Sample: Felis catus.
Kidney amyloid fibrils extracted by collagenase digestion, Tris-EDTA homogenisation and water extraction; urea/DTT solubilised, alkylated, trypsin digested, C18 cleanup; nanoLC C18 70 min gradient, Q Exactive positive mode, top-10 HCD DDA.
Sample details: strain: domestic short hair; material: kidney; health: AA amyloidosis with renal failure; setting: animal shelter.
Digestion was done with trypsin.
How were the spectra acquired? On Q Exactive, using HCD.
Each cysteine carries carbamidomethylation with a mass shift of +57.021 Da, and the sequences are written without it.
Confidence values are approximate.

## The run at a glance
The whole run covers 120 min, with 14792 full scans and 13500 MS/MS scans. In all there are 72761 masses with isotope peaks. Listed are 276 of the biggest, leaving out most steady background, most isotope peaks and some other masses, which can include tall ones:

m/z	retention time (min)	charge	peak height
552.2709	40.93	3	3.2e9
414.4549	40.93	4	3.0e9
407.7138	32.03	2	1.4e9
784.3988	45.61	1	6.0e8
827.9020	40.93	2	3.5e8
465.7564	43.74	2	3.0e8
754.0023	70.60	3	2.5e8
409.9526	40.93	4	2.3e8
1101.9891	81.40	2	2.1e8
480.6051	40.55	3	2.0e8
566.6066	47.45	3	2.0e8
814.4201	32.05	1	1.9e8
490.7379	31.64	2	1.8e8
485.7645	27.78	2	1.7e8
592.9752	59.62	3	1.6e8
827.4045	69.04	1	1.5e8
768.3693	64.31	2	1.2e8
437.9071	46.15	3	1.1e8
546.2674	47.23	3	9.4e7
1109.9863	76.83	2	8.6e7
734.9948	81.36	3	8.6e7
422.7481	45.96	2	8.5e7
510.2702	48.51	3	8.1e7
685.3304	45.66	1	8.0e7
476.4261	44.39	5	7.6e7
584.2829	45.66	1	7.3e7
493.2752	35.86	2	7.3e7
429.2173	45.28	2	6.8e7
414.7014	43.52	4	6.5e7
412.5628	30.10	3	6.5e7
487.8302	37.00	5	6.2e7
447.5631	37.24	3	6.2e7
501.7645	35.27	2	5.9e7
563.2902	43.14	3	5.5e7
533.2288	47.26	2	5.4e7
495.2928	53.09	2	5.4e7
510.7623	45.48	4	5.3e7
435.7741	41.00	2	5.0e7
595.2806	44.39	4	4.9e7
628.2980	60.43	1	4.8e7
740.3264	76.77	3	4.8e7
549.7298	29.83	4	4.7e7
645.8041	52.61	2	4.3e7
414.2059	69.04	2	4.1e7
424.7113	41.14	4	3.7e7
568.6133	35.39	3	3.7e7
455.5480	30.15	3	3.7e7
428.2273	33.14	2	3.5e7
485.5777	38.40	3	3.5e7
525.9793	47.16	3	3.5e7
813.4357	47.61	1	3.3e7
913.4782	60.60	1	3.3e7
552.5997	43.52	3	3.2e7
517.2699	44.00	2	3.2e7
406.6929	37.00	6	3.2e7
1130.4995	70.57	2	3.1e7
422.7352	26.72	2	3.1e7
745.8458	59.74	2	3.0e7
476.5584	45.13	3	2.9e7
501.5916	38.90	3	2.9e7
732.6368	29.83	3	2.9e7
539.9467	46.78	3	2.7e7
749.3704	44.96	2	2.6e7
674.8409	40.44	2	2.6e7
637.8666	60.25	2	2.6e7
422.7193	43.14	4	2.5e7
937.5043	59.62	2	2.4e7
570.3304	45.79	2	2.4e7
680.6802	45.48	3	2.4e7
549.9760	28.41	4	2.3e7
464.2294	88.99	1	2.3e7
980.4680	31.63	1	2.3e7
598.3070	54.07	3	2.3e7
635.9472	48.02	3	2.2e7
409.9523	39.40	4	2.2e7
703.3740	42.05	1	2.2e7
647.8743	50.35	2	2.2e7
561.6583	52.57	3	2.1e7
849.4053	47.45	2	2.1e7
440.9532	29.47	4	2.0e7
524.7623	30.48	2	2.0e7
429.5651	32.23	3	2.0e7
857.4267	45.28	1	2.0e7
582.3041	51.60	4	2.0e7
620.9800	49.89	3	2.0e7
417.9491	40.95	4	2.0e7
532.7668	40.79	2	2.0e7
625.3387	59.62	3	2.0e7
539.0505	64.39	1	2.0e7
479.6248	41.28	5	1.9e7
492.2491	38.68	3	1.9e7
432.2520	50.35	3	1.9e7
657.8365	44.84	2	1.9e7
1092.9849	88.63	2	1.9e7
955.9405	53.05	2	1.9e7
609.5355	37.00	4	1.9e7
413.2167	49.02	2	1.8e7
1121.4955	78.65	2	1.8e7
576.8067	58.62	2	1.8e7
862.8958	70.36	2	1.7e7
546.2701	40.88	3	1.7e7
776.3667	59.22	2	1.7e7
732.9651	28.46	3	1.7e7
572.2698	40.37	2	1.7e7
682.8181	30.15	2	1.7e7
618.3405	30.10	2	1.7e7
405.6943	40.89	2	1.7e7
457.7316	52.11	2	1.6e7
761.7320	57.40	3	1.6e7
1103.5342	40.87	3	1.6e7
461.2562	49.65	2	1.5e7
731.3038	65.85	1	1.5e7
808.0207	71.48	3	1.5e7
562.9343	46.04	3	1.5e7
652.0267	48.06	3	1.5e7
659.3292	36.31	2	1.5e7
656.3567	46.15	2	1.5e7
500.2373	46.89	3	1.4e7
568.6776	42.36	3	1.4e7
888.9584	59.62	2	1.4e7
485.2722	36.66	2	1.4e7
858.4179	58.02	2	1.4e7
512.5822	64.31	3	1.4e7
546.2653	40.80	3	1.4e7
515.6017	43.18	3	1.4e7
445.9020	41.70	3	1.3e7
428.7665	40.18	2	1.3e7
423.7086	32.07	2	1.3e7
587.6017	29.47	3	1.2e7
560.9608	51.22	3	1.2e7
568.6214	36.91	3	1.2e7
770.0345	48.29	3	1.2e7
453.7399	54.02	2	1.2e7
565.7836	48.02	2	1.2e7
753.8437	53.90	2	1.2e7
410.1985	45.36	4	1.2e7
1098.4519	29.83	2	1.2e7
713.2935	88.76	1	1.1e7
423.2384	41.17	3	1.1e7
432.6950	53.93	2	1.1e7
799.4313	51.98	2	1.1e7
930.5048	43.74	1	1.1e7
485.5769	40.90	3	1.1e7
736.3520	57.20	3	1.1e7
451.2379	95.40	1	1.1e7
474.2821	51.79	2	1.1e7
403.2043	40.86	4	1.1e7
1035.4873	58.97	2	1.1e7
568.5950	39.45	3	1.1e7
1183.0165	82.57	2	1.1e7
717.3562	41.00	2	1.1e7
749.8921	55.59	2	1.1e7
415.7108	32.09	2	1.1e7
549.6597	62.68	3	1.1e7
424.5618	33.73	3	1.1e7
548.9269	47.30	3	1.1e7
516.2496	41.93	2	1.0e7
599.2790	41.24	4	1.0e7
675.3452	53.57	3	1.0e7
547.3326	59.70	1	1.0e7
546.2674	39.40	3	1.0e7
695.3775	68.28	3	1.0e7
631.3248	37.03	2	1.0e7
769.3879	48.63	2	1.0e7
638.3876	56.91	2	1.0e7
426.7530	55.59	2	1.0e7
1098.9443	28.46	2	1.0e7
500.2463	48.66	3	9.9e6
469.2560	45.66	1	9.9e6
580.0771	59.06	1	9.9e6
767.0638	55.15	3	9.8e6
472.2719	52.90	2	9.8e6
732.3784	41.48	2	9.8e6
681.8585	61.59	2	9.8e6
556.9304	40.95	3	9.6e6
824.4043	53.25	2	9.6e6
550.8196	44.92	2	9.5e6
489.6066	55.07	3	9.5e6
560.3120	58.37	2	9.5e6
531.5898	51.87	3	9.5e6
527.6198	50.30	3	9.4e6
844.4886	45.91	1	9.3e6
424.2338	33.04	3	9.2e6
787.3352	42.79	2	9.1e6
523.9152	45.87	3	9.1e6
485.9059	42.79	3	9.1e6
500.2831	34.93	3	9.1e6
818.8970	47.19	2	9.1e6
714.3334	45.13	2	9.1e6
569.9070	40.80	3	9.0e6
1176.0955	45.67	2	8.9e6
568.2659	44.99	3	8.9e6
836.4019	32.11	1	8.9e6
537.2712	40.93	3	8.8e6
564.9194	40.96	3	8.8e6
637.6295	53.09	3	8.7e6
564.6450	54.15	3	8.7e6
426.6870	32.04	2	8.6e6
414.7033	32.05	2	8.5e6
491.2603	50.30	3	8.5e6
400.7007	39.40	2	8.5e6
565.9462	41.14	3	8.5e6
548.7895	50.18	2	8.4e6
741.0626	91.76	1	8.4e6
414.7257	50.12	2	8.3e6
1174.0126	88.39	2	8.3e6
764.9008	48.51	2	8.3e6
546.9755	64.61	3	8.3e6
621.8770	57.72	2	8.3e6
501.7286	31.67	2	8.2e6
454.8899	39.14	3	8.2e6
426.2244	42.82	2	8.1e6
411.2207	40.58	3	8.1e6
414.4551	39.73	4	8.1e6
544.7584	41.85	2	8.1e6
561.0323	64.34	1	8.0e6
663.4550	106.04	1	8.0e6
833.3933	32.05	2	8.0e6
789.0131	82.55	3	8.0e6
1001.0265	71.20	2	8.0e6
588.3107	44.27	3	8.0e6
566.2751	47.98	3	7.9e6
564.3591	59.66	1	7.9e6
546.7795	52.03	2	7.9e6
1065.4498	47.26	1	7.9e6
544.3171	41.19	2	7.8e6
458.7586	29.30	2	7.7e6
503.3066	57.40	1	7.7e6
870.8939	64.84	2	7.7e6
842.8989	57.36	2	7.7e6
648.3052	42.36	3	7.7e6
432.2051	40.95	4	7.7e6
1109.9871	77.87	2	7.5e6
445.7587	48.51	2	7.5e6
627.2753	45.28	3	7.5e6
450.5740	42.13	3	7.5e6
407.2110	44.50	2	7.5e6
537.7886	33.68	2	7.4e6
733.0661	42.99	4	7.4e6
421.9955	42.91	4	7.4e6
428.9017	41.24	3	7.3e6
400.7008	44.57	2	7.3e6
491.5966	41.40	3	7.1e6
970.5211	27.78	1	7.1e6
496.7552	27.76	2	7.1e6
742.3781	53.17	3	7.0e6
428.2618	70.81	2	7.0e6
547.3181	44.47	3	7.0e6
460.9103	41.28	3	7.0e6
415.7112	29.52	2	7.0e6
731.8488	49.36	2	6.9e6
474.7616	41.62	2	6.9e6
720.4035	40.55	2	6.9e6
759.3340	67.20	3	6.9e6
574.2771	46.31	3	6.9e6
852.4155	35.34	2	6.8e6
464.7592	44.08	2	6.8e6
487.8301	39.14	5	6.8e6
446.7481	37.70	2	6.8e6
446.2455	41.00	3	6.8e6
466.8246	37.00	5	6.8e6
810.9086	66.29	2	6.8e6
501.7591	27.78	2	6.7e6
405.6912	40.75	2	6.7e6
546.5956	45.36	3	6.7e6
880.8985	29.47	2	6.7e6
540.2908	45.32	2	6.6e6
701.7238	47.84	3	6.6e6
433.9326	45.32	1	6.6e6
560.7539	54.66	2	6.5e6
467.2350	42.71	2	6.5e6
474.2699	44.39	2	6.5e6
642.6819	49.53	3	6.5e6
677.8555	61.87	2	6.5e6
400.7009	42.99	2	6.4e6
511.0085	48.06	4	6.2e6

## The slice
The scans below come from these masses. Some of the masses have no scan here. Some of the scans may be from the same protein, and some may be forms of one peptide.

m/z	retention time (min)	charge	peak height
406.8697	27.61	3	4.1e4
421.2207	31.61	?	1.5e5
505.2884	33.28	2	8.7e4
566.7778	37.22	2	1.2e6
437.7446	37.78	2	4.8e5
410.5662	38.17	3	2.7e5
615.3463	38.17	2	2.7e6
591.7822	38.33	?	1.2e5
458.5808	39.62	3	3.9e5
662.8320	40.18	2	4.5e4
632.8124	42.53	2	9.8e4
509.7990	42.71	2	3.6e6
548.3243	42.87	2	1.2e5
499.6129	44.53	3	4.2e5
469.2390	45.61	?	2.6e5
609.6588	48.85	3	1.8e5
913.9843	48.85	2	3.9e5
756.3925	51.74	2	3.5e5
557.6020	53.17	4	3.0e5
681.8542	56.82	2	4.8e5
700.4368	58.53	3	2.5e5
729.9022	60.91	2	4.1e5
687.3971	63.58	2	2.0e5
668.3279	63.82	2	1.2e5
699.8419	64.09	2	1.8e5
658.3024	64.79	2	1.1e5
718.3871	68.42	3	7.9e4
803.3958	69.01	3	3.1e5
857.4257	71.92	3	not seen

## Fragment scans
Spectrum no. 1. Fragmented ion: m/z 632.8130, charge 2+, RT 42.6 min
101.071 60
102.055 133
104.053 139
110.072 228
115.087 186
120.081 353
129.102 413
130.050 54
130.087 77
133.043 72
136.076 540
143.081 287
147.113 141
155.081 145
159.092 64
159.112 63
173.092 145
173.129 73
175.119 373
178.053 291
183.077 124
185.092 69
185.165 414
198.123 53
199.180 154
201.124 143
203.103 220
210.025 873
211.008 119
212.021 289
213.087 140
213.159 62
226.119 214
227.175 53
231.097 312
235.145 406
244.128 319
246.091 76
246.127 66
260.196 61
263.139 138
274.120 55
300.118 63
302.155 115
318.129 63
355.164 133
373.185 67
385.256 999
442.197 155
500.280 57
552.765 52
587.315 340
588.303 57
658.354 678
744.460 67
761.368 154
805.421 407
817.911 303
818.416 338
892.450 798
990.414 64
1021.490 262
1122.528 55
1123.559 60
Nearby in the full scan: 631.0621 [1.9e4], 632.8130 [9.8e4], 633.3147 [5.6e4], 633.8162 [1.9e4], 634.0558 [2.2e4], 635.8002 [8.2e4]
Best match: AATESFASDPIR - 0.99
Interpreted peaks: [(102.06, "E immonium"), (115.09, "a2+"), (120.08, "F immonium"), (143.08, "b2+"), (155.08, "internal-AT-H2O"), (173.09, "internal-AT"), (175.12, "y1+"), (185.09, "internal-DP-CO"), (203.10, "internal-TE-CO"), (213.09, "internal-DP"), (226.12, "b3-H2O+"), (231.10, "internal-TE"), (244.13, "b3+"), (300.12, "internal-SDP"), (318.13, "internal-TES"), (355.16, "b4-H2O+"), (385.26, "y3+"), (442.20, "b5-H2O+"), (500.28, "y4+"), (552.77, "y10-H2O++"), (587.32, "y5+"), (658.35, "y6+"), (805.42, "y7+"), (892.45, "y8+"), (1021.49, "y9+"), (1122.53, "y10+")]

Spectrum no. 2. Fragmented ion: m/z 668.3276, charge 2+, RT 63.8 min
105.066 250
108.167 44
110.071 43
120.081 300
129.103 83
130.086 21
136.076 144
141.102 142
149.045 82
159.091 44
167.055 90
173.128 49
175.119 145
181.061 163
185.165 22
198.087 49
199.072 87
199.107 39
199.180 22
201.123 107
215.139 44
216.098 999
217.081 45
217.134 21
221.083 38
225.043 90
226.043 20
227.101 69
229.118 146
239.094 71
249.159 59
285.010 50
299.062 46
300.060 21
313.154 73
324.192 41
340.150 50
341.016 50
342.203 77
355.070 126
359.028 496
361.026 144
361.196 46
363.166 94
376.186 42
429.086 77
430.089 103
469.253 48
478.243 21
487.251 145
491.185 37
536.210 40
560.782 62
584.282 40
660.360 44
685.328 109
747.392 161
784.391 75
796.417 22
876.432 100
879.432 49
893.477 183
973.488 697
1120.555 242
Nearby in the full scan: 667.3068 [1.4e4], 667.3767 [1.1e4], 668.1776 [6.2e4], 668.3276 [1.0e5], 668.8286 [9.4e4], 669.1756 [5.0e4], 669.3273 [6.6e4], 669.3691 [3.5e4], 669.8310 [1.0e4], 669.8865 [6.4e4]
Best match: SQFPESWLWR - 0.99
Interpreted peaks: [(120.08, "F immonium"), (159.09, "W immonium"), (175.12, "y1+"), (198.09, "b2-H2O+"), (199.07, "b2-NH3+"), (199.11, "internal-PE-CO"), (216.10, "b2+"), (217.08, "internal-ES"), (227.10, "internal-PE"), (361.20, "y2+"), (363.17, "b3+"), (478.24, "y7-H2O++"), (487.25, "y7++"), (560.78, "y8++"), (660.36, "y4+"), (747.39, "y5+"), (876.43, "y6+"), (973.49, "y7+"), (1120.56, "y8+")]

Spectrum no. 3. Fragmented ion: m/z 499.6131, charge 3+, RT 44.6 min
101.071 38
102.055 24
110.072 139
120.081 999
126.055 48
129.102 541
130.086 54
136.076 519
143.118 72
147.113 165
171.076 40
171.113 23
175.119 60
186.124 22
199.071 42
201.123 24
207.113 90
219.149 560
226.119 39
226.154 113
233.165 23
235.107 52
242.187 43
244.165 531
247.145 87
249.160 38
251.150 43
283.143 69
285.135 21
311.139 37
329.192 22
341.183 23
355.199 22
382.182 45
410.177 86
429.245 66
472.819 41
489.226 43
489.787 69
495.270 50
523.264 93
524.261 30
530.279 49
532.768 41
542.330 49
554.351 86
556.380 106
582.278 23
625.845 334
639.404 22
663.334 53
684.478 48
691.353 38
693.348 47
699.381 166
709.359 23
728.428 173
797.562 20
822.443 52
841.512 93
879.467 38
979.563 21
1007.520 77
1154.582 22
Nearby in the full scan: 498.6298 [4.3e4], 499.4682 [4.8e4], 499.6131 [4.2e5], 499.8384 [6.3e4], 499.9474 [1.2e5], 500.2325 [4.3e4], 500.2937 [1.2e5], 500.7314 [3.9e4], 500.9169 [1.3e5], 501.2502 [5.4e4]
Best match: VFGGGTHLSVLGQPK - 0.99
Interpreted peaks: [(101.07, "Q immonium"), (110.07, "H immonium"), (120.08, "F immonium"), (129.10, "y1-H2O+"), (130.09, "y1-NH3+"), (143.12, "internal-LG-CO"), (147.11, "y1+"), (171.11, "internal-LG"), (201.12, "internal-LS"), (219.15, "a2+"), (226.12, "internal-QP"), (226.15, "y2-H2O+"), (244.17, "y2+"), (247.15, "b2+"), (251.15, "internal-HL"), (355.20, "y3-NH3+"), (429.25, "y4+"), (489.79, "y9++"), (542.33, "y5+"), (625.85, "y13++"), (699.38, "y14++"), (728.43, "y7+"), (841.51, "y8+")]

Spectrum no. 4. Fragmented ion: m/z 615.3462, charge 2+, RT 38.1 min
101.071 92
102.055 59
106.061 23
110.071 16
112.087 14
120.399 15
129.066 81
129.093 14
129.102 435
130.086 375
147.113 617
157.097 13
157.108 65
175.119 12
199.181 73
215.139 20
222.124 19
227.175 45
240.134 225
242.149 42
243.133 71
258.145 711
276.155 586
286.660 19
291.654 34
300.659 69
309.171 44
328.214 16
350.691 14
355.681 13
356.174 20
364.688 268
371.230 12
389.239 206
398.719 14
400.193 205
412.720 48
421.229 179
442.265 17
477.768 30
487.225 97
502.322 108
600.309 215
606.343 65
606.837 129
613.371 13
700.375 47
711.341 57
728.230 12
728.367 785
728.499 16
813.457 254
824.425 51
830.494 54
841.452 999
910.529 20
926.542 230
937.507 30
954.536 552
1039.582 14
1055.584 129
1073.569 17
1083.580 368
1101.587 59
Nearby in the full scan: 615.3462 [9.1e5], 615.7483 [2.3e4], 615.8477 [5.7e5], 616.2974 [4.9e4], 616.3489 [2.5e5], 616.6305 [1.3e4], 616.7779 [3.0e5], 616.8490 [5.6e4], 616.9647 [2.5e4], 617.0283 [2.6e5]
Best match: RQDSLQLIEK - 0.99
Interpreted peaks: [(101.07, "Q immonium"), (102.06, "E immonium"), (112.09, "R-NH3 immonium"), (129.10, "y1-H2O+"), (130.09, "y1-NH3+"), (147.11, "y1+"), (199.18, "internal-LI-CO"), (215.14, "internal-IE-CO"), (227.18, "internal-LI"), (242.15, "internal-LQ"), (243.13, "internal-IE"), (258.15, "y2-H2O+"), (276.16, "y2+"), (291.65, "b5-H2O++"), (300.66, "b5++"), (355.68, "b6-H2O++"), (356.17, "b6-NH3++"), (364.69, "b6++"), (371.23, "y3-H2O+"), (389.24, "y3+"), (400.19, "b3+"), (412.72, "b7-NH3++"), (421.23, "b7++"), (442.27, "internal-SLQL"), (477.77, "b8++"), (487.23, "b4+"), (502.32, "y4+"), (600.31, "b5+"), (606.34, "prec-H2O++"), (606.84, "prec-NH3++"), (700.38, "a6+"), (711.34, "b6-NH3+"), (728.37, "b6+"), (813.46, "a7+"), (824.43, "b7-NH3+"), (830.49, "y7+"), (841.45, "b7+"), (926.54, "a8+"), (937.51, "b8-NH3+"), (954.54, "b8+"), (1055.58, "a9+"), (1083.58, "b9+")]

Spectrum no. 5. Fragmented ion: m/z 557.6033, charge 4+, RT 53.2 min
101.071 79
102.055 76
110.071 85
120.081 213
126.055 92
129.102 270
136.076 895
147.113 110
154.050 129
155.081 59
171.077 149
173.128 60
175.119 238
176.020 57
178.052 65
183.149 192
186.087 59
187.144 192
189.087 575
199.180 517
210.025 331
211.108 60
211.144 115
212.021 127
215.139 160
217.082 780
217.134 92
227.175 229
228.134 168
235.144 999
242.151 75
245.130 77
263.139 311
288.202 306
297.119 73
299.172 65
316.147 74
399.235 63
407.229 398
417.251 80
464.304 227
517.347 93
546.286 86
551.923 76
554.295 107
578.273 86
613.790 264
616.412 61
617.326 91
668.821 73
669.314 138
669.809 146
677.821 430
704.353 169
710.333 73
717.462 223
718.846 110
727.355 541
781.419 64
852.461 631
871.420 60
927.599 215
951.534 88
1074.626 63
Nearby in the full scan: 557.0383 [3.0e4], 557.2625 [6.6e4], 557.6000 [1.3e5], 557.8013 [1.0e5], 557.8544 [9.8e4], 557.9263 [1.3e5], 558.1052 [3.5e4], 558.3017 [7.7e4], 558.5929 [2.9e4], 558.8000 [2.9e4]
Best match: LIINTPNKPVPLPITVITRK - 0.90
Interpreted peaks: [(129.10, "y1-H2O+"), (147.11, "y1+"), (199.18, "a2+"), (227.18, "b2+"), (464.30, "y8++"), (517.35, "y4+"), (616.41, "y5+"), (717.46, "y6+"), (927.60, "y8+")]

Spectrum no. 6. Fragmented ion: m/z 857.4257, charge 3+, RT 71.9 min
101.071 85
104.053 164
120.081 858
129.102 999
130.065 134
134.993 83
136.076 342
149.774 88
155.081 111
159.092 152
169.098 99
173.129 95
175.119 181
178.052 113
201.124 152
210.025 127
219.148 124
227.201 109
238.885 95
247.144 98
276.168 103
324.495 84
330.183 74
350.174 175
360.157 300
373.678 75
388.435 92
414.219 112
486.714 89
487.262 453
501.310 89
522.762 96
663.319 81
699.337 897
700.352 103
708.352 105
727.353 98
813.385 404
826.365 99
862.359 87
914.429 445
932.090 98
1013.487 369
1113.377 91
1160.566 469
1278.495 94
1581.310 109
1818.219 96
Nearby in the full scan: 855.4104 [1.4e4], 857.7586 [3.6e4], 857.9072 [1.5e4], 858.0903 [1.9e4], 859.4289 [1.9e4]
Best match: FFKPGMPFDLMVFVTNPDGSPAR - 0.90
Interpreted peaks: [(104.05, "M immonium"), (120.08, "F immonium"), (155.08, "internal-PG"), (169.10, "internal-PA"), (173.13, "internal-VT-CO"), (175.12, "y1+"), (201.12, "internal-VT"), (219.15, "internal-VF-CO"), (247.14, "internal-VF"), (276.17, "internal-FK"), (350.17, "y7++"), (360.16, "internal-PFD"), (414.22, "internal-KPGM"), (487.26, "y5+"), (699.34, "y7+"), (708.35, "b6+"), (813.39, "y8+"), (914.43, "y9+"), (1160.57, "y11+")]

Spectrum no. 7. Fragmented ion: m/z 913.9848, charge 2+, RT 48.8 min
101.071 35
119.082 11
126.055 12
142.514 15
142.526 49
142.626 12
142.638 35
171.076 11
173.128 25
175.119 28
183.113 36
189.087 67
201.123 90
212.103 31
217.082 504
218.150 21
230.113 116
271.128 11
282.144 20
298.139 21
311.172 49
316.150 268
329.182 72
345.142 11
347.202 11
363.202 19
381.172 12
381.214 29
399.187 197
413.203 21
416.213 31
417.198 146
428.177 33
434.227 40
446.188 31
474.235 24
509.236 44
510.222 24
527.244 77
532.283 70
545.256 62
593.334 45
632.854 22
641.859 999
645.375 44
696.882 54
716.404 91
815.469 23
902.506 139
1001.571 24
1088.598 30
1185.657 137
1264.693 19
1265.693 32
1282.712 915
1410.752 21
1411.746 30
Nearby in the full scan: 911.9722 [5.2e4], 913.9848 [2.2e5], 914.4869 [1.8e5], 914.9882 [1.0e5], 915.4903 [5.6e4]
Best match: SEVTQPPSVSVALGQTAR - 0.99
Interpreted peaks: [(101.07, "Q immonium"), (173.13, "internal-VT-CO"), (175.12, "y1+"), (183.11, "internal-VT-H2O"), (189.09, "a2+"), (201.12, "internal-VT"), (212.10, "internal-TQ-H2O"), (217.08, "b2+"), (230.11, "internal-TQ"), (282.14, "internal-PPS"), (298.14, "b3-H2O+"), (311.17, "internal-VTQ-H2O"), (316.15, "b3+"), (329.18, "internal-VTQ"), (347.20, "y3+"), (381.21, "internal-PPSV"), (399.19, "b4-H2O+"), (417.20, "b4+"), (527.24, "b5-H2O+"), (532.28, "y5+"), (545.26, "b5+"), (593.33, "y12++"), (632.85, "y13-H2O++"), (641.86, "y13++"), (696.88, "y14-H2O++"), (716.40, "y7+"), (815.47, "y8+"), (902.51, "y9+"), (1001.57, "y10+"), (1088.60, "y11+"), (1185.66, "y12+"), (1264.69, "y13-H2O+"), (1265.69, "y13-NH3+"), (1282.71, "y13+")]

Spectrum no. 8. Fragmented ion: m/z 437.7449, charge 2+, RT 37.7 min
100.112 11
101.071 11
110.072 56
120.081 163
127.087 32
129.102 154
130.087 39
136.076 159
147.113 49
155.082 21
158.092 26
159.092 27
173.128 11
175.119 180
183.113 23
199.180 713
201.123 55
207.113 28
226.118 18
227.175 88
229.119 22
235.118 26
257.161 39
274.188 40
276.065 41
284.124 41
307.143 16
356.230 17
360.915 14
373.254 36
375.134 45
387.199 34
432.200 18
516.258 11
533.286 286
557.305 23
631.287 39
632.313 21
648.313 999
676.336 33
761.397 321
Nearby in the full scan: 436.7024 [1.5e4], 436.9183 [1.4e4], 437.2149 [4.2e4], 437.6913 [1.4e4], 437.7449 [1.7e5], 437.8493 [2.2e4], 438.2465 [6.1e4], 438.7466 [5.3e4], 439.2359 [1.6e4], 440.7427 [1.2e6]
Best match: IIDCVVR - 0.99
Interpreted peaks: [(158.09, "y1-NH3+"), (175.12, "y1+"), (199.18, "a2+"), (201.12, "internal-ID-CO"), (227.18, "b2+"), (229.12, "internal-ID"), (257.16, "y2-NH3+"), (274.19, "y2+"), (276.07, "internal-DC"), (356.23, "y3-NH3+"), (373.25, "y3+"), (375.13, "internal-DCV"), (516.26, "y4-NH3+"), (533.29, "y4+"), (631.29, "y5-NH3+"), (648.31, "y5+"), (761.40, "y6+")]

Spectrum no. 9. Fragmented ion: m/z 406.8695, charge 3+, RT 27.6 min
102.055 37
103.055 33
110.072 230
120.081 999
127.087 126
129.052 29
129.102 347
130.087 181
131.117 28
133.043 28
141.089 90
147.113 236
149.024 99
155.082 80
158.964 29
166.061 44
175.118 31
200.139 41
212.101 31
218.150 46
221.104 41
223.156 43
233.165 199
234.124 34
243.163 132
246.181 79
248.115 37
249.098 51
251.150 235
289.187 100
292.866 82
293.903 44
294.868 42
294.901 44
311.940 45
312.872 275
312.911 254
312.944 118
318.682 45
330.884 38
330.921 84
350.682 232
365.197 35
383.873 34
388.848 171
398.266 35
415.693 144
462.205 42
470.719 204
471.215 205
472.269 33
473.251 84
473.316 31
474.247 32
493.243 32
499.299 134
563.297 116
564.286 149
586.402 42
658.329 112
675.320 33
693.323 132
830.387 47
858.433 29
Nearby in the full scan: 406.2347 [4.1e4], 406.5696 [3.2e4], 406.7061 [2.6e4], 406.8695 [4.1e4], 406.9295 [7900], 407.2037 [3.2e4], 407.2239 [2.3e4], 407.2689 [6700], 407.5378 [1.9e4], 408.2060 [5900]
Best match: FIQHEASCVK - 0.99
Interpreted peaks: [(102.06, "E immonium"), (110.07, "H immonium"), (120.08, "F immonium"), (129.10, "y1-H2O+"), (130.09, "y1-NH3+"), (133.04, "C(cam) immonium"), (147.11, "y1+"), (233.17, "a2+"), (246.18, "y2+"), (415.69, "y7++"), (470.72, "y8-H2O++"), (471.22, "y8-NH3++"), (493.24, "y4+"), (564.29, "y5+"), (693.32, "y6+"), (830.39, "y7+")]

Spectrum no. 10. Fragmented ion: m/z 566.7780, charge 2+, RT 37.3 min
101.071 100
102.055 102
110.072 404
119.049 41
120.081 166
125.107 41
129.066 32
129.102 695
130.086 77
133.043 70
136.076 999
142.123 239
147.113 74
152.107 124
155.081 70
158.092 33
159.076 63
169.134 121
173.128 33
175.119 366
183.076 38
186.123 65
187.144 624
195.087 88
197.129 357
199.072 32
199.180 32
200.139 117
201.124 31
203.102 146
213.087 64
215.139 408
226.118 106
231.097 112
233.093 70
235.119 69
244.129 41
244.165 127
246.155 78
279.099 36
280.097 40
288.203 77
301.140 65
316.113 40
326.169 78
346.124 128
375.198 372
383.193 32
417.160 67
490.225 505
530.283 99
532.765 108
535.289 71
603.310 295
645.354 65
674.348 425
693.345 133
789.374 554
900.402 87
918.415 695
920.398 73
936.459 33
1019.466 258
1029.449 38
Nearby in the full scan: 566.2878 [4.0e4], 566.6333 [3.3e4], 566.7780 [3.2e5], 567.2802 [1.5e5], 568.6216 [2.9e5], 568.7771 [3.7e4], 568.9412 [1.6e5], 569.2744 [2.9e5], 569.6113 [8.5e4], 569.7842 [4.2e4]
Best match: LTEDAIDAER - 0.99
Interpreted peaks: [(102.06, "E immonium"), (158.09, "y1-NH3+"), (175.12, "y1+"), (187.14, "a2+"), (197.13, "b2-H2O+"), (203.10, "internal-TE-CO"), (213.09, "internal-TE-H2O"), (215.14, "b2+"), (231.10, "internal-TE"), (316.11, "internal-EDA"), (326.17, "b3-H2O+"), (346.12, "internal-TED"), (375.20, "y3+"), (417.16, "internal-TEDA"), (490.23, "y4+"), (603.31, "y5+"), (674.35, "y6+"), (789.37, "y7+"), (900.40, "y8-H2O+"), (918.42, "y8+"), (1019.47, "y9+")]

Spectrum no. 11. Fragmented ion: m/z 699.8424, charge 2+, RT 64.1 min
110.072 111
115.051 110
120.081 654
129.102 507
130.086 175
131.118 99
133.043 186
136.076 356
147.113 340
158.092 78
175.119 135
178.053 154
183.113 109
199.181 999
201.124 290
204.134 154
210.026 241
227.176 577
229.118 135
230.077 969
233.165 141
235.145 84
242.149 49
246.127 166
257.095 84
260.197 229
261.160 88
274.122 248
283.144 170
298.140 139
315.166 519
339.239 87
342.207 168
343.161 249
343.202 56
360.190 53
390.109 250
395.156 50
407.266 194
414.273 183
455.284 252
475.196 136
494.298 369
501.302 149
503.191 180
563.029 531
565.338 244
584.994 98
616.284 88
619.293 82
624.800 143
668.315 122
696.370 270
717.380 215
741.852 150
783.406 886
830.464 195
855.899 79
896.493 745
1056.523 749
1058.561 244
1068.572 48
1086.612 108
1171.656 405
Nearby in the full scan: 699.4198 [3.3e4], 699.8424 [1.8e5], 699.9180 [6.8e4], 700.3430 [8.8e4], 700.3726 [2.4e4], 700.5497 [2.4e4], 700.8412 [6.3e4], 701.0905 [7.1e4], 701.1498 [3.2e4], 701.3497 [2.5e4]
Best match: GGDLCLSMASFLK - 0.99
Interpreted peaks: [(115.05, "b2+"), (120.08, "F immonium"), (129.10, "y1-H2O+"), (130.09, "y1-NH3+"), (133.04, "C(cam) immonium"), (147.11, "y1+"), (183.11, "internal-LS-H2O"), (201.12, "internal-LS"), (229.12, "internal-DL"), (230.08, "b3+"), (233.17, "internal-FL-CO"), (246.13, "internal-LC-CO"), (260.20, "y2+"), (261.16, "internal-FL"), (274.12, "internal-LC"), (315.17, "a4+"), (343.16, "b4+"), (407.27, "y3+"), (475.20, "a5+"), (494.30, "y4+"), (503.19, "b5+"), (565.34, "y5+"), (616.28, "b6+"), (696.37, "y6+"), (783.41, "y7+"), (896.49, "y8+"), (1056.52, "y9+")]

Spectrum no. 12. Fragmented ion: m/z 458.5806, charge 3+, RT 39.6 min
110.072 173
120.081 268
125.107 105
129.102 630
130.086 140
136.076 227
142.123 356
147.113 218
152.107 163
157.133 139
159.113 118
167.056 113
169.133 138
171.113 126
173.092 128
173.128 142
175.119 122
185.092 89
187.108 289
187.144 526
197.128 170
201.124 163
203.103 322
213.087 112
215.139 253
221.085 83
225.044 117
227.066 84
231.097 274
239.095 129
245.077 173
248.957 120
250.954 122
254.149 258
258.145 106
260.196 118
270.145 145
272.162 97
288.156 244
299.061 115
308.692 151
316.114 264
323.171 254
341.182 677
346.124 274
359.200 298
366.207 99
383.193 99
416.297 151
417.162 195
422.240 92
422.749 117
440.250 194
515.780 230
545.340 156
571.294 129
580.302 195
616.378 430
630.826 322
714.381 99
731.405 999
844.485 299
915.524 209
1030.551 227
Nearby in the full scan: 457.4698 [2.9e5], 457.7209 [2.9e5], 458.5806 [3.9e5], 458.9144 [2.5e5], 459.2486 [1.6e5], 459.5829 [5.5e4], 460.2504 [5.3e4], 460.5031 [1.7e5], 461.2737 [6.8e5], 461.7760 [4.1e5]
Relative to scan 10, the neutral mass is about 241.18 Da heavier. Recurring here: scan 10's b2+. Shifted by that mass: scan 10's y1+ to 416.30 (y3+ here), y3+ to 616.38 (y5+ here), y4+ to 731.41 (y6+ here), y5+ to 844.49 (y7+ here), y6+ to 915.52 (y8+ here).
Best match: LTEDAIDAERLK - 0.99
Interpreted peaks: [(129.10, "y1-H2O+"), (130.09, "y1-NH3+"), (147.11, "y1+"), (187.14, "a2+"), (197.13, "b2-H2O+"), (215.14, "b2+"), (260.20, "y2+"), (308.69, "y5++"), (316.11, "internal-EDA"), (346.12, "internal-TED"), (366.21, "y6++"), (416.30, "y3+"), (417.16, "internal-TEDA"), (422.75, "y7++"), (515.78, "y9++"), (545.34, "y4+"), (571.29, "y10-H2O++"), (580.30, "y10++"), (616.38, "y5+"), (630.83, "y11++"), (714.38, "y6-NH3+"), (731.41, "y6+"), (844.49, "y7+"), (915.52, "y8+"), (1030.55, "y9+")]

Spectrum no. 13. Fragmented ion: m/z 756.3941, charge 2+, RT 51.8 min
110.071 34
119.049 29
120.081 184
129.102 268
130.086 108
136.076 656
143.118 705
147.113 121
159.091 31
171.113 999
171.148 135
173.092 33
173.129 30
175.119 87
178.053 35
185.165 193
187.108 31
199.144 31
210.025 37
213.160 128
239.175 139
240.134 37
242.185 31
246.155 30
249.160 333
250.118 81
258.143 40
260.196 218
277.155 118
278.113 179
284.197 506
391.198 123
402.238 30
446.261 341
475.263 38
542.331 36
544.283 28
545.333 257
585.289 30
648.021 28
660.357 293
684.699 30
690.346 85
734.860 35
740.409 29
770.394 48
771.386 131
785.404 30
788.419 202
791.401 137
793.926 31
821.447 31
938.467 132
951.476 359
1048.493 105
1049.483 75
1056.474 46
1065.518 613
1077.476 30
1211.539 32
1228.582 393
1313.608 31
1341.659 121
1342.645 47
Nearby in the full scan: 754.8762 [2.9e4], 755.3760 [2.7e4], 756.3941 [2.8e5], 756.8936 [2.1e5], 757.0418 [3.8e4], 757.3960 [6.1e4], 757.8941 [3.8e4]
Best match: AVLYNYQDVGELK - 0.99
Interpreted peaks: [(129.10, "y1-H2O+"), (130.09, "y1-NH3+"), (136.08, "Y immonium"), (143.12, "a2+"), (147.11, "y1+"), (171.11, "b2+"), (185.17, "internal-VL-CO"), (213.16, "internal-VL"), (242.19, "y2-H2O+"), (249.16, "internal-LY-CO"), (250.12, "internal-YN-CO"), (260.20, "y2+"), (277.16, "internal-LY"), (278.11, "internal-YN"), (284.20, "b3+"), (391.20, "internal-LYN"), (446.26, "y4+"), (545.33, "y5+"), (660.36, "y6+"), (771.39, "y7-NH3+"), (788.42, "y7+"), (951.48, "y8+"), (1049.48, "b9-NH3+"), (1065.52, "y9+"), (1228.58, "y10+"), (1341.66, "y11+")]

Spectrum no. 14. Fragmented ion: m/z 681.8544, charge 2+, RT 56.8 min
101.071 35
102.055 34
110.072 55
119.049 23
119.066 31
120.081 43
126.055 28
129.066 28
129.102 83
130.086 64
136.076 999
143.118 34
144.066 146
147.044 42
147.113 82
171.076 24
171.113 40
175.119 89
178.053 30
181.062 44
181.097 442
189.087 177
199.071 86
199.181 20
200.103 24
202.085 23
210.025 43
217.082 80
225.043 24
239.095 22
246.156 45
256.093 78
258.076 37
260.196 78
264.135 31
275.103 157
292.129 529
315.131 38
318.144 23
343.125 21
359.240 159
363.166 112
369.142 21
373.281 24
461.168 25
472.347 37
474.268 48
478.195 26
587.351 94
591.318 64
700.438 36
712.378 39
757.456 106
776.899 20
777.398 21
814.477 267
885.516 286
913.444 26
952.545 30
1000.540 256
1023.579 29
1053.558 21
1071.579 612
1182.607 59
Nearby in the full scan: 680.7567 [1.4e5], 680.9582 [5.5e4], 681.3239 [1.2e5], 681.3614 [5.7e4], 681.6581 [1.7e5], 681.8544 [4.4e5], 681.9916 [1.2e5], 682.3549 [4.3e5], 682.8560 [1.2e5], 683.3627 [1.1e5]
Best match: YQADAGGLLDLAR - 0.99
Interpreted peaks: [(101.07, "Q immonium"), (129.07, "internal-AG"), (136.08, "Y immonium"), (143.12, "internal-GL-CO"), (171.11, "internal-GL"), (175.12, "y1+"), (200.10, "internal-QA"), (246.16, "y2+"), (264.14, "a2+"), (275.10, "b2-NH3+"), (292.13, "b2+"), (315.13, "internal-QAD"), (359.24, "y3+"), (363.17, "b3+"), (461.17, "b4-NH3+"), (474.27, "y4+"), (478.20, "b4+"), (587.35, "y5+"), (591.32, "y12-H2O++"), (700.44, "y6+"), (757.46, "y7+"), (814.48, "y8+"), (885.52, "y9+"), (1000.54, "y10+"), (1071.58, "y11+"), (1182.61, "y12-NH3+")]

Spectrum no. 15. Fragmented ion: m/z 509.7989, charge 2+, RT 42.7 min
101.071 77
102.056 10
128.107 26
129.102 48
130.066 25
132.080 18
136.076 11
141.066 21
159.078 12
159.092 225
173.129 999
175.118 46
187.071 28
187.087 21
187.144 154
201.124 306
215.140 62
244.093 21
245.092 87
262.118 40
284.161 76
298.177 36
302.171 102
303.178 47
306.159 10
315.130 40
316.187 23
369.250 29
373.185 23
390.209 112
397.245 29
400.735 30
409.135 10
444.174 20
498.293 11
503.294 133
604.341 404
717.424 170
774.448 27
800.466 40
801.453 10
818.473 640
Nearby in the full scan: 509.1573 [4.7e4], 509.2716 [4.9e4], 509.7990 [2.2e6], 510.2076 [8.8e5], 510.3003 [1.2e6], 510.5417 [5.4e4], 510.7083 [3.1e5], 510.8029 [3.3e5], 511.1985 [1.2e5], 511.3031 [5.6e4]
Best match: TVTLTISGAR - 0.99
Interpreted peaks: [(173.13, "a2+"), (175.12, "y1+"), (187.14, "internal-TL-CO"), (201.12, "b2+"), (215.14, "internal-TL"), (284.16, "b3-H2O+"), (298.18, "internal-TLT-H2O"), (302.17, "b3+"), (303.18, "y3+"), (316.19, "internal-TLT"), (373.19, "y4-NH3+"), (390.21, "y4+"), (397.25, "b4-H2O+"), (400.74, "y8-H2O++"), (498.29, "b5-H2O+"), (503.29, "y5+"), (604.34, "y6+"), (717.42, "y7+"), (800.47, "y8-H2O+"), (801.45, "y8-NH3+"), (818.47, "y8+")]

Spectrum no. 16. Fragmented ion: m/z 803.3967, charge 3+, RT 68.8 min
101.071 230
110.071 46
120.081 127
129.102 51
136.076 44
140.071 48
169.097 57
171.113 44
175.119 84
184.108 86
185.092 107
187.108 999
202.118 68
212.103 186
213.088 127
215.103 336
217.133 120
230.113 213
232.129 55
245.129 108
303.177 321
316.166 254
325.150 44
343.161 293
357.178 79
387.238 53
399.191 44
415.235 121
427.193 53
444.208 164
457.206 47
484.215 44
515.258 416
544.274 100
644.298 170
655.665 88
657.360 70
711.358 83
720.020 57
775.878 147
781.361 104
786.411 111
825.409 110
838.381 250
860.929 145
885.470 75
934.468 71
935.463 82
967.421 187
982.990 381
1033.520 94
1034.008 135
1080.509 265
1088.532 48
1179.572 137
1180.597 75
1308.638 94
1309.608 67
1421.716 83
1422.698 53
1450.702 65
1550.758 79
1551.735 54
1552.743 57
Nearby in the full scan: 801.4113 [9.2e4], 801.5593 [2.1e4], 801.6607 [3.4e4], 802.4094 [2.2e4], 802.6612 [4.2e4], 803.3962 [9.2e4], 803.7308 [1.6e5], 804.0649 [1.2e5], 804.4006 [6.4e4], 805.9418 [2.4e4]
Best match: DVQTPFAVELEVLEGHEPDAGR - 0.99
Interpreted peaks: [(101.07, "Q immonium"), (110.07, "H immonium"), (120.08, "F immonium"), (171.11, "internal-AV"), (175.12, "y1+"), (185.09, "internal-PD-CO"), (187.11, "a2+"), (202.12, "internal-QT-CO"), (212.10, "internal-QT-H2O"), (213.09, "internal-PD"), (215.10, "b2+"), (217.13, "internal-PF-CO"), (230.11, "internal-QT"), (245.13, "internal-PF"), (303.18, "y3+"), (316.17, "internal-PFA"), (325.15, "b3-H2O+"), (343.16, "b3+"), (415.24, "internal-PFAV"), (444.21, "b4+"), (484.22, "y9++"), (515.26, "y5+"), (544.27, "internal-PFAVE"), (644.30, "y6+"), (657.36, "internal-PFAVEL"), (711.36, "y13++"), (775.88, "y14++"), (781.36, "y7+"), (825.41, "y15++"), (838.38, "y8+"), (860.93, "y16++"), (934.47, "y17++"), (967.42, "y9+"), (982.99, "y18++"), (1033.52, "y19++"), (1080.51, "y10+"), (1088.53, "y20-H2O++"), (1179.57, "y11+"), (1421.72, "y13+"), (1550.76, "y14+")]

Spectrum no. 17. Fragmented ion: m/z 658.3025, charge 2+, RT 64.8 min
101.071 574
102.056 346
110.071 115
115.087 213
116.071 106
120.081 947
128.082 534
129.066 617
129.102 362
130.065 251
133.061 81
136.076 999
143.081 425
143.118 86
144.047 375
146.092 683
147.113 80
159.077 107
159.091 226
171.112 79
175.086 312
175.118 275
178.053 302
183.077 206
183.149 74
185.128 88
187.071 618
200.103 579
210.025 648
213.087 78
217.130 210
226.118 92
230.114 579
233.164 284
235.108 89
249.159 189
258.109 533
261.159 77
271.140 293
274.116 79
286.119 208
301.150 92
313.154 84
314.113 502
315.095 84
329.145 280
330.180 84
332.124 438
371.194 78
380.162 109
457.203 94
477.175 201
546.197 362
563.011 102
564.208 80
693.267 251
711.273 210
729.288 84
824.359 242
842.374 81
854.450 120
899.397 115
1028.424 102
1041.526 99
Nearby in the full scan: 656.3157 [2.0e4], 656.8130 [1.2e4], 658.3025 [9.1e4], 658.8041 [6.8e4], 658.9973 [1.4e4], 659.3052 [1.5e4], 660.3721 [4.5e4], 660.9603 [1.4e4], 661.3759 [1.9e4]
Best match: no reliable match

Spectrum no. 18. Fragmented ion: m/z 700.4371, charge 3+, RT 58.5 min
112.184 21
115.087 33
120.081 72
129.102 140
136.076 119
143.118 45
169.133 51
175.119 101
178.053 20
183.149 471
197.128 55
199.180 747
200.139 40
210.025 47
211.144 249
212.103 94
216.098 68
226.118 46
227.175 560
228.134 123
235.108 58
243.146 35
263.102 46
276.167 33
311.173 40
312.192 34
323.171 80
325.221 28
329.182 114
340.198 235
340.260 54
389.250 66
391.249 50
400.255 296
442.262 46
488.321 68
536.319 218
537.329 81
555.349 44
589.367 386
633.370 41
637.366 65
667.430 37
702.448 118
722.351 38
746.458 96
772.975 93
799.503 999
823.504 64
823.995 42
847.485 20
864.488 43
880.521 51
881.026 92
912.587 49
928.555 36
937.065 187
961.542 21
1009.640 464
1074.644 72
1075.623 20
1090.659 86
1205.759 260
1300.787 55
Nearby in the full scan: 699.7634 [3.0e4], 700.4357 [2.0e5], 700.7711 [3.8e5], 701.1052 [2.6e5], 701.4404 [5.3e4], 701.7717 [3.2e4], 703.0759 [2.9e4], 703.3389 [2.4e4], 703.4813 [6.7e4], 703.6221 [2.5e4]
Relative to scan 5, this peptide measures about 128.09 Da lighter. The peaks in common include that scan's b2+. Moved by the same mass, divided by the ion's charge: that scan's y4+ to 389.25 (y3+ here), y5+ to 488.32 (y4+ here), y6+ to 589.37 (y5+ here), y8+ to 799.50 (y7+ here), y8++ to 400.26 (y7++ here).
Best match: LIINTPNKPVPLPITVITR - 0.99
Interpreted peaks: [(169.13, "internal-PV-CO"), (175.12, "y1+"), (183.15, "internal-PL-CO"), (197.13, "internal-PV"), (199.18, "a2+"), (200.14, "internal-IN-CO"), (211.14, "internal-PL"), (212.10, "internal-PN"), (216.10, "internal-NT"), (227.18, "b2+"), (228.13, "internal-IN"), (243.15, "internal-NK"), (276.17, "y2+"), (311.17, "internal-INT-H2O"), (312.19, "internal-PIT"), (325.22, "internal-KPV"), (329.18, "internal-INT"), (340.20, "internal-PNK"), (340.26, "b3+"), (389.25, "y3+"), (391.25, "y7-H2O++"), (400.26, "y7++"), (488.32, "y4+"), (536.32, "internal-PNKPV"), (555.35, "b5+"), (589.37, "y5+"), (633.37, "internal-PNKPVP"), (667.43, "y12++"), (702.45, "y6+"), (772.98, "y14++"), (799.50, "y7+"), (823.50, "y15++"), (880.52, "y16++"), (881.03, "y16++ iso1"), (912.59, "y8+"), (928.56, "y17-NH3++"), (937.07, "y17++"), (1009.64, "y9+"), (1090.66, "b10+"), (1205.76, "y11+"), (1300.79, "b12+")]

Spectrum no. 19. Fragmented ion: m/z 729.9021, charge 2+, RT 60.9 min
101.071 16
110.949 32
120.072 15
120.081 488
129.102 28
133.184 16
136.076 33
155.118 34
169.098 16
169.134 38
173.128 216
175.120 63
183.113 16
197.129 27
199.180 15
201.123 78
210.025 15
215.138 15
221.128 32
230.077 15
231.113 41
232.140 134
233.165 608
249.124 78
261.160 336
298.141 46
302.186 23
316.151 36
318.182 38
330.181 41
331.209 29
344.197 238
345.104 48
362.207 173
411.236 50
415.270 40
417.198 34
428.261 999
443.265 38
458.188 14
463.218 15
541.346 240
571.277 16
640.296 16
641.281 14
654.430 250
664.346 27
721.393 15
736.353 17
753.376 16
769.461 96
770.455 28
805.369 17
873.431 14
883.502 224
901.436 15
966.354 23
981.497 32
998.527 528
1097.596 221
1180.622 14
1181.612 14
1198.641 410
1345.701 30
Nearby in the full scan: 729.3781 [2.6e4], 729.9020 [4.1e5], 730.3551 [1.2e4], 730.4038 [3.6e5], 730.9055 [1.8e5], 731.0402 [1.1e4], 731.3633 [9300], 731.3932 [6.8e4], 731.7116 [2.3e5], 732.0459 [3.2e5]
Best match: IFTVDNDLLPVGR - 0.99
Interpreted peaks: [(120.08, "F immonium"), (169.13, "internal-PV-CO"), (173.13, "internal-TV-CO"), (175.12, "y1+"), (183.11, "internal-TV-H2O"), (197.13, "internal-PV"), (201.12, "internal-TV"), (221.13, "internal-FT-CO"), (230.08, "internal-DN"), (231.11, "internal-FT-H2O"), (232.14, "y2+"), (233.17, "a2+"), (249.12, "internal-FT"), (261.16, "b2+"), (298.14, "internal-TVD-H2O"), (316.15, "internal-TVD"), (331.21, "y3+"), (344.20, "b3-H2O+"), (345.10, "internal-DND"), (362.21, "b3+"), (411.24, "y4-NH3+"), (428.26, "y4+"), (443.27, "b4-H2O+"), (458.19, "internal-DNDL"), (463.22, "internal-FTVD"), (541.35, "y5+"), (654.43, "y6+"), (721.39, "prec-NH3++"), (769.46, "y7+"), (805.37, "b7+"), (883.50, "y8+"), (901.44, "b8-NH3+"), (981.50, "y9-NH3+"), (998.53, "y9+"), (1097.60, "y10+"), (1180.62, "y11-H2O+"), (1181.61, "y11-NH3+"), (1198.64, "y11+"), (1345.70, "y12+")]

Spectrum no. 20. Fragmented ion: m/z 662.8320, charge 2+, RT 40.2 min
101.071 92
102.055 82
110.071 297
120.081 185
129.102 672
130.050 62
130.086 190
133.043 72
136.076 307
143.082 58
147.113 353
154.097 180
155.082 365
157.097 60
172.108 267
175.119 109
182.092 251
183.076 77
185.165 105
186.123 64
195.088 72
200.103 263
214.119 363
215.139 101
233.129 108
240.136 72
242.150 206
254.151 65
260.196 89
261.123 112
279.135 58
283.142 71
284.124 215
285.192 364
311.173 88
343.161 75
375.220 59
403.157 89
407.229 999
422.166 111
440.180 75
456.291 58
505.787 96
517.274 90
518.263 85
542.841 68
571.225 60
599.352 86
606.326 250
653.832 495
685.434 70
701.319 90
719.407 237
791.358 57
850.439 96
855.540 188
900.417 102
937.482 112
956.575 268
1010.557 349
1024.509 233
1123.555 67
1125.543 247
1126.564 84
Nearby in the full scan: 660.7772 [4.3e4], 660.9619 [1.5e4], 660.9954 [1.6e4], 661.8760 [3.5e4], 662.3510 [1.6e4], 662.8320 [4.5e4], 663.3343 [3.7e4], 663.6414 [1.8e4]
Best match: QATSSMLAQPYK - 0.99
Interpreted peaks: [(101.07, "a1+"), (129.10, "y1-H2O+"), (130.09, "y1-NH3+"), (136.08, "Y immonium"), (147.11, "y1+"), (172.11, "a2+"), (182.09, "b2-H2O+"), (183.08, "b2-NH3+"), (200.10, "b2+"), (233.13, "internal-PY-CO"), (261.12, "internal-PY"), (283.14, "b3-H2O+"), (284.12, "b3-NH3+"), (407.23, "y3+"), (517.27, "y4-H2O+"), (518.26, "y4-NH3+"), (606.33, "y5+"), (653.83, "prec-H2O++"), (701.32, "b7-H2O+"), (719.41, "y6+"), (850.44, "y7+"), (900.42, "b9-H2O+"), (937.48, "y8+"), (1024.51, "y9+")]

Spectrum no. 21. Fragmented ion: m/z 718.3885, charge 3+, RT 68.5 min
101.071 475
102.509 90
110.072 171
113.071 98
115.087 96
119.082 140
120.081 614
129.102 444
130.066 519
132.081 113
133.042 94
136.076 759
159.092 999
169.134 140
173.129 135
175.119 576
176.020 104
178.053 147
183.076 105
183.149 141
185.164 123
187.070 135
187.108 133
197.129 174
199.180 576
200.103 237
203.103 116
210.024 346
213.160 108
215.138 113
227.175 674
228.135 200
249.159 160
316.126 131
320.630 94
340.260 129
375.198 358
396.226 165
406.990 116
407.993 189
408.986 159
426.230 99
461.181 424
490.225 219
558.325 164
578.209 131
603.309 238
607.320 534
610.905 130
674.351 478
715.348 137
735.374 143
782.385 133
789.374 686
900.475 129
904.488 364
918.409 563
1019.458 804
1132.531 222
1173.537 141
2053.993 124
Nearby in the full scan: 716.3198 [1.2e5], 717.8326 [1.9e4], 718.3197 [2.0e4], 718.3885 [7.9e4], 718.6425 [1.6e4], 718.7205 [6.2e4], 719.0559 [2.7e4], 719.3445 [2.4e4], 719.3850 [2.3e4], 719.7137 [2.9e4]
Against scan 10, the neutral mass is about 1020.60 Da heavier. Recurring here: scan 10's y1+, y3+, y4+, y5+, y6+, y7+, y8+ and y9+.
Best match: ILLQGTPVAQLTEDAIDAER - 0.99
Interpreted peaks: [(101.07, "Q immonium"), (175.12, "y1+"), (199.18, "a2+"), (227.18, "b2+"), (340.26, "b3+"), (375.20, "y3+"), (396.23, "internal-PVAQ"), (490.23, "y4+"), (603.31, "y5+"), (674.35, "y6+"), (789.37, "y7+"), (918.41, "y8+"), (1019.46, "y9+")]

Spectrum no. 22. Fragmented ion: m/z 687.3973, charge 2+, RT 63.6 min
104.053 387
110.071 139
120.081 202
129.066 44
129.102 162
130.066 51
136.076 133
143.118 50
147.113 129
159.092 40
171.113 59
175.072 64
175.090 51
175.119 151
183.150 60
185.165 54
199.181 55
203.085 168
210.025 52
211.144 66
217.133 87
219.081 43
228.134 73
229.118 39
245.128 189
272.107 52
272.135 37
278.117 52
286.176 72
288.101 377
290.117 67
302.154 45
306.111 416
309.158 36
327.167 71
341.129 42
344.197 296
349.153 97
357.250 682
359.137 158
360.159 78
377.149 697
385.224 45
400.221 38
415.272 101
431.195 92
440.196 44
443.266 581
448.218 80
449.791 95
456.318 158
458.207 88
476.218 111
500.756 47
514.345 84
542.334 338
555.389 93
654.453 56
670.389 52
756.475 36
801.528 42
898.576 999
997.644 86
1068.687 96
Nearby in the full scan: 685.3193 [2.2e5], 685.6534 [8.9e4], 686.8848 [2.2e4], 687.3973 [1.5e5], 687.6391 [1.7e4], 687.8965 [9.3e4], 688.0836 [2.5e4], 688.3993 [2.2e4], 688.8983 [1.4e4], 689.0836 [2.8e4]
Best match: SSMAVPFVVVPLK - 0.99
Interpreted peaks: [(104.05, "M immonium"), (120.08, "F immonium"), (129.10, "y1-H2O+"), (143.12, "internal-AV-CO"), (147.11, "y1+"), (171.11, "internal-AV"), (175.07, "b2+"), (175.09, "internal-MA-CO"), (183.15, "internal-PL-CO"), (203.09, "internal-MA"), (211.14, "internal-PL"), (217.13, "internal-PF-CO"), (219.08, "internal-SM"), (245.13, "internal-PF"), (272.11, "internal-SMA-H2O"), (278.12, "a3+"), (288.10, "b3-H2O+"), (290.12, "internal-SMA"), (302.15, "internal-MAV"), (306.11, "b3+"), (344.20, "internal-VPF"), (349.15, "a4+"), (357.25, "y3+"), (359.14, "b4-H2O+"), (377.15, "b4+"), (443.27, "internal-VPFV"), (449.79, "y8++"), (456.32, "y4+"), (458.21, "b5-H2O+"), (476.22, "b5+"), (542.33, "internal-PFVVV"), (555.39, "y5+"), (654.45, "y6+"), (801.53, "y7+"), (898.58, "y8+"), (997.64, "y9+"), (1068.69, "y10+")]

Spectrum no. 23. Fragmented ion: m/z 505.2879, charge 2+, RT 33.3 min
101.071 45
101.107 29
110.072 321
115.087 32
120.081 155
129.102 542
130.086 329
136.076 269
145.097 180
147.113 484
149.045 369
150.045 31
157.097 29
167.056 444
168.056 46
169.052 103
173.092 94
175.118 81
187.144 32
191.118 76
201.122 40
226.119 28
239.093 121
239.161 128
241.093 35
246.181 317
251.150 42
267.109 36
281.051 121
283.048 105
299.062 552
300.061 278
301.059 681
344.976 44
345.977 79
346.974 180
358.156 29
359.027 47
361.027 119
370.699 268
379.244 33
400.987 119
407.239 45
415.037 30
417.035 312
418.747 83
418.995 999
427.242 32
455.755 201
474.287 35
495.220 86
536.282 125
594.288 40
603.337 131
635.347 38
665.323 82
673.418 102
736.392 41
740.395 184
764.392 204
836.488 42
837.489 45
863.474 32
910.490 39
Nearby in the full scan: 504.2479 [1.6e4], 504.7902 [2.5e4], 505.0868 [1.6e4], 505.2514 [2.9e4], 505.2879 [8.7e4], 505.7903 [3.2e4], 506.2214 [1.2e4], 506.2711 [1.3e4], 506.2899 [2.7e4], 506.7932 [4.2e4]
Best match: VGLHEVEVK - 0.99
Interpreted peaks: [(101.11, "K immonium"), (110.07, "H immonium"), (129.10, "a2+"), (130.09, "y1-NH3+"), (147.11, "y1+"), (157.10, "b2+"), (246.18, "y2+"), (370.70, "y6++"), (379.24, "a4+"), (407.24, "b4+"), (427.24, "y7++"), (455.76, "y8++"), (474.29, "y4+"), (495.22, "internal-HEVE"), (536.28, "b5+"), (603.34, "y5+"), (635.35, "b6+"), (740.40, "y6+"), (764.39, "b7+"), (910.49, "y8+")]

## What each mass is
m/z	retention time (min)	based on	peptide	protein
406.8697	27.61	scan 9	FIQHEASCVK	Uncharacterized protein (A0ABI8ASK5)
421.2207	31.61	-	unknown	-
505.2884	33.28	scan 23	VGLHEVEVK	Uncharacterized protein (A0ABI8ASK5)
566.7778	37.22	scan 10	LTEDAIDAER	Uncharacterized protein (A0ABI8ASK5)
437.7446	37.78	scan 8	IIDCVVR	SLC25A4
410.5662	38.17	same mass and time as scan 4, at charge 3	RQDSLQLIEK	Uncharacterized protein (A0ABI8ASK5)
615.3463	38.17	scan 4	RQDSLQLIEK	Uncharacterized protein (A0ABI8ASK5)
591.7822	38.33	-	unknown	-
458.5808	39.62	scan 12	LTEDAIDAERLK	Uncharacterized protein (A0ABI8ASK5)
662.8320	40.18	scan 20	QATSSMLAQPYK	Uncharacterized protein (A0ABI8ASK5)
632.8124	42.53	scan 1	AATESFASDPIR	PKM
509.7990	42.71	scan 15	TVTLTISGAR	Ig lambda variable (A0A291NH97)
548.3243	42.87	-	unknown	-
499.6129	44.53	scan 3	VFGGGTHLSVLGQPK	Ig lambda variable (A0A291NH97)
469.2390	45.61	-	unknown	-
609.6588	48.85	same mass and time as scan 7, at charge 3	SEVTQPPSVSVALGQTAR	Ig lambda variable (A0A291NH97)
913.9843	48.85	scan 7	SEVTQPPSVSVALGQTAR	Ig lambda variable (A0A291NH97)
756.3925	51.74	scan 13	AVLYNYQDVGELK	Uncharacterized protein (A0ABI8ASK5)
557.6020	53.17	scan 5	LIINTPNKPVPLPITVITRK	Uncharacterized protein (A0ABI8ASK5)
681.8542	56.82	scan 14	YQADAGGLLDLAR	Acyl-CoA thioesterase 2 (A0ABI8A1C5)
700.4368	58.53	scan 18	LIINTPNKPVPLPITVITR	Uncharacterized protein (A0ABI8ASK5)
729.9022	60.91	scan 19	IFTVDNDLLPVGR	Uncharacterized protein (A0ABI8ASK5)
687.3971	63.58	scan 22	SSMAVPFVVVPLK	Uncharacterized protein (A0ABI8ASK5)
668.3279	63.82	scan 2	SQFPESWLWR	Uncharacterized protein (A0ABI8ASK5)
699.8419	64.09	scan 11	GGDLCLSMASFLK	Acyl-CoA thioesterase 2 (A0ABI8A1C5)
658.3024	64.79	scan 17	unknown	-
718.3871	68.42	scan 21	ILLQGTPVAQLTEDAIDAER	Uncharacterized protein (A0ABI8ASK5)
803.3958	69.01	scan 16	DVQTPFAVELEVLEGHEPDAGR	Acyl-CoA thioesterase 2 (A0ABI8A1C5)
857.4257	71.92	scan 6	FFKPGMPFDLMVFVTNPDGSPAR	Uncharacterized protein (A0ABI8ASK5)

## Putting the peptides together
- Scans 2, 4, 5, 6, 9, 10, 12, 13, 18, 19, 20, 21, 22 and 23: 14 peptides of Uncharacterized protein (C3, A0ABI8ASK5). These scans cover residues 149-161, 363-385, 408-427, 435-446, 714-723, 766-775, 850-862, 893-914, 981-1002 and 1043-1052 of its 1608 residues.
- Scans 3, 7 and 15: 3 peptides of Ig lambda variable (A0A291NH97). These scans cover residues 21-38, 88-97 and 116-130 of its 188 residues.
- Scans 11, 14 and 16: 3 peptides of Acyl-CoA thioesterase 2 (LOC101092274, A0ABI8A1C5). These scans cover residues 90-102, 135-156 and 272-284 of its 457 residues.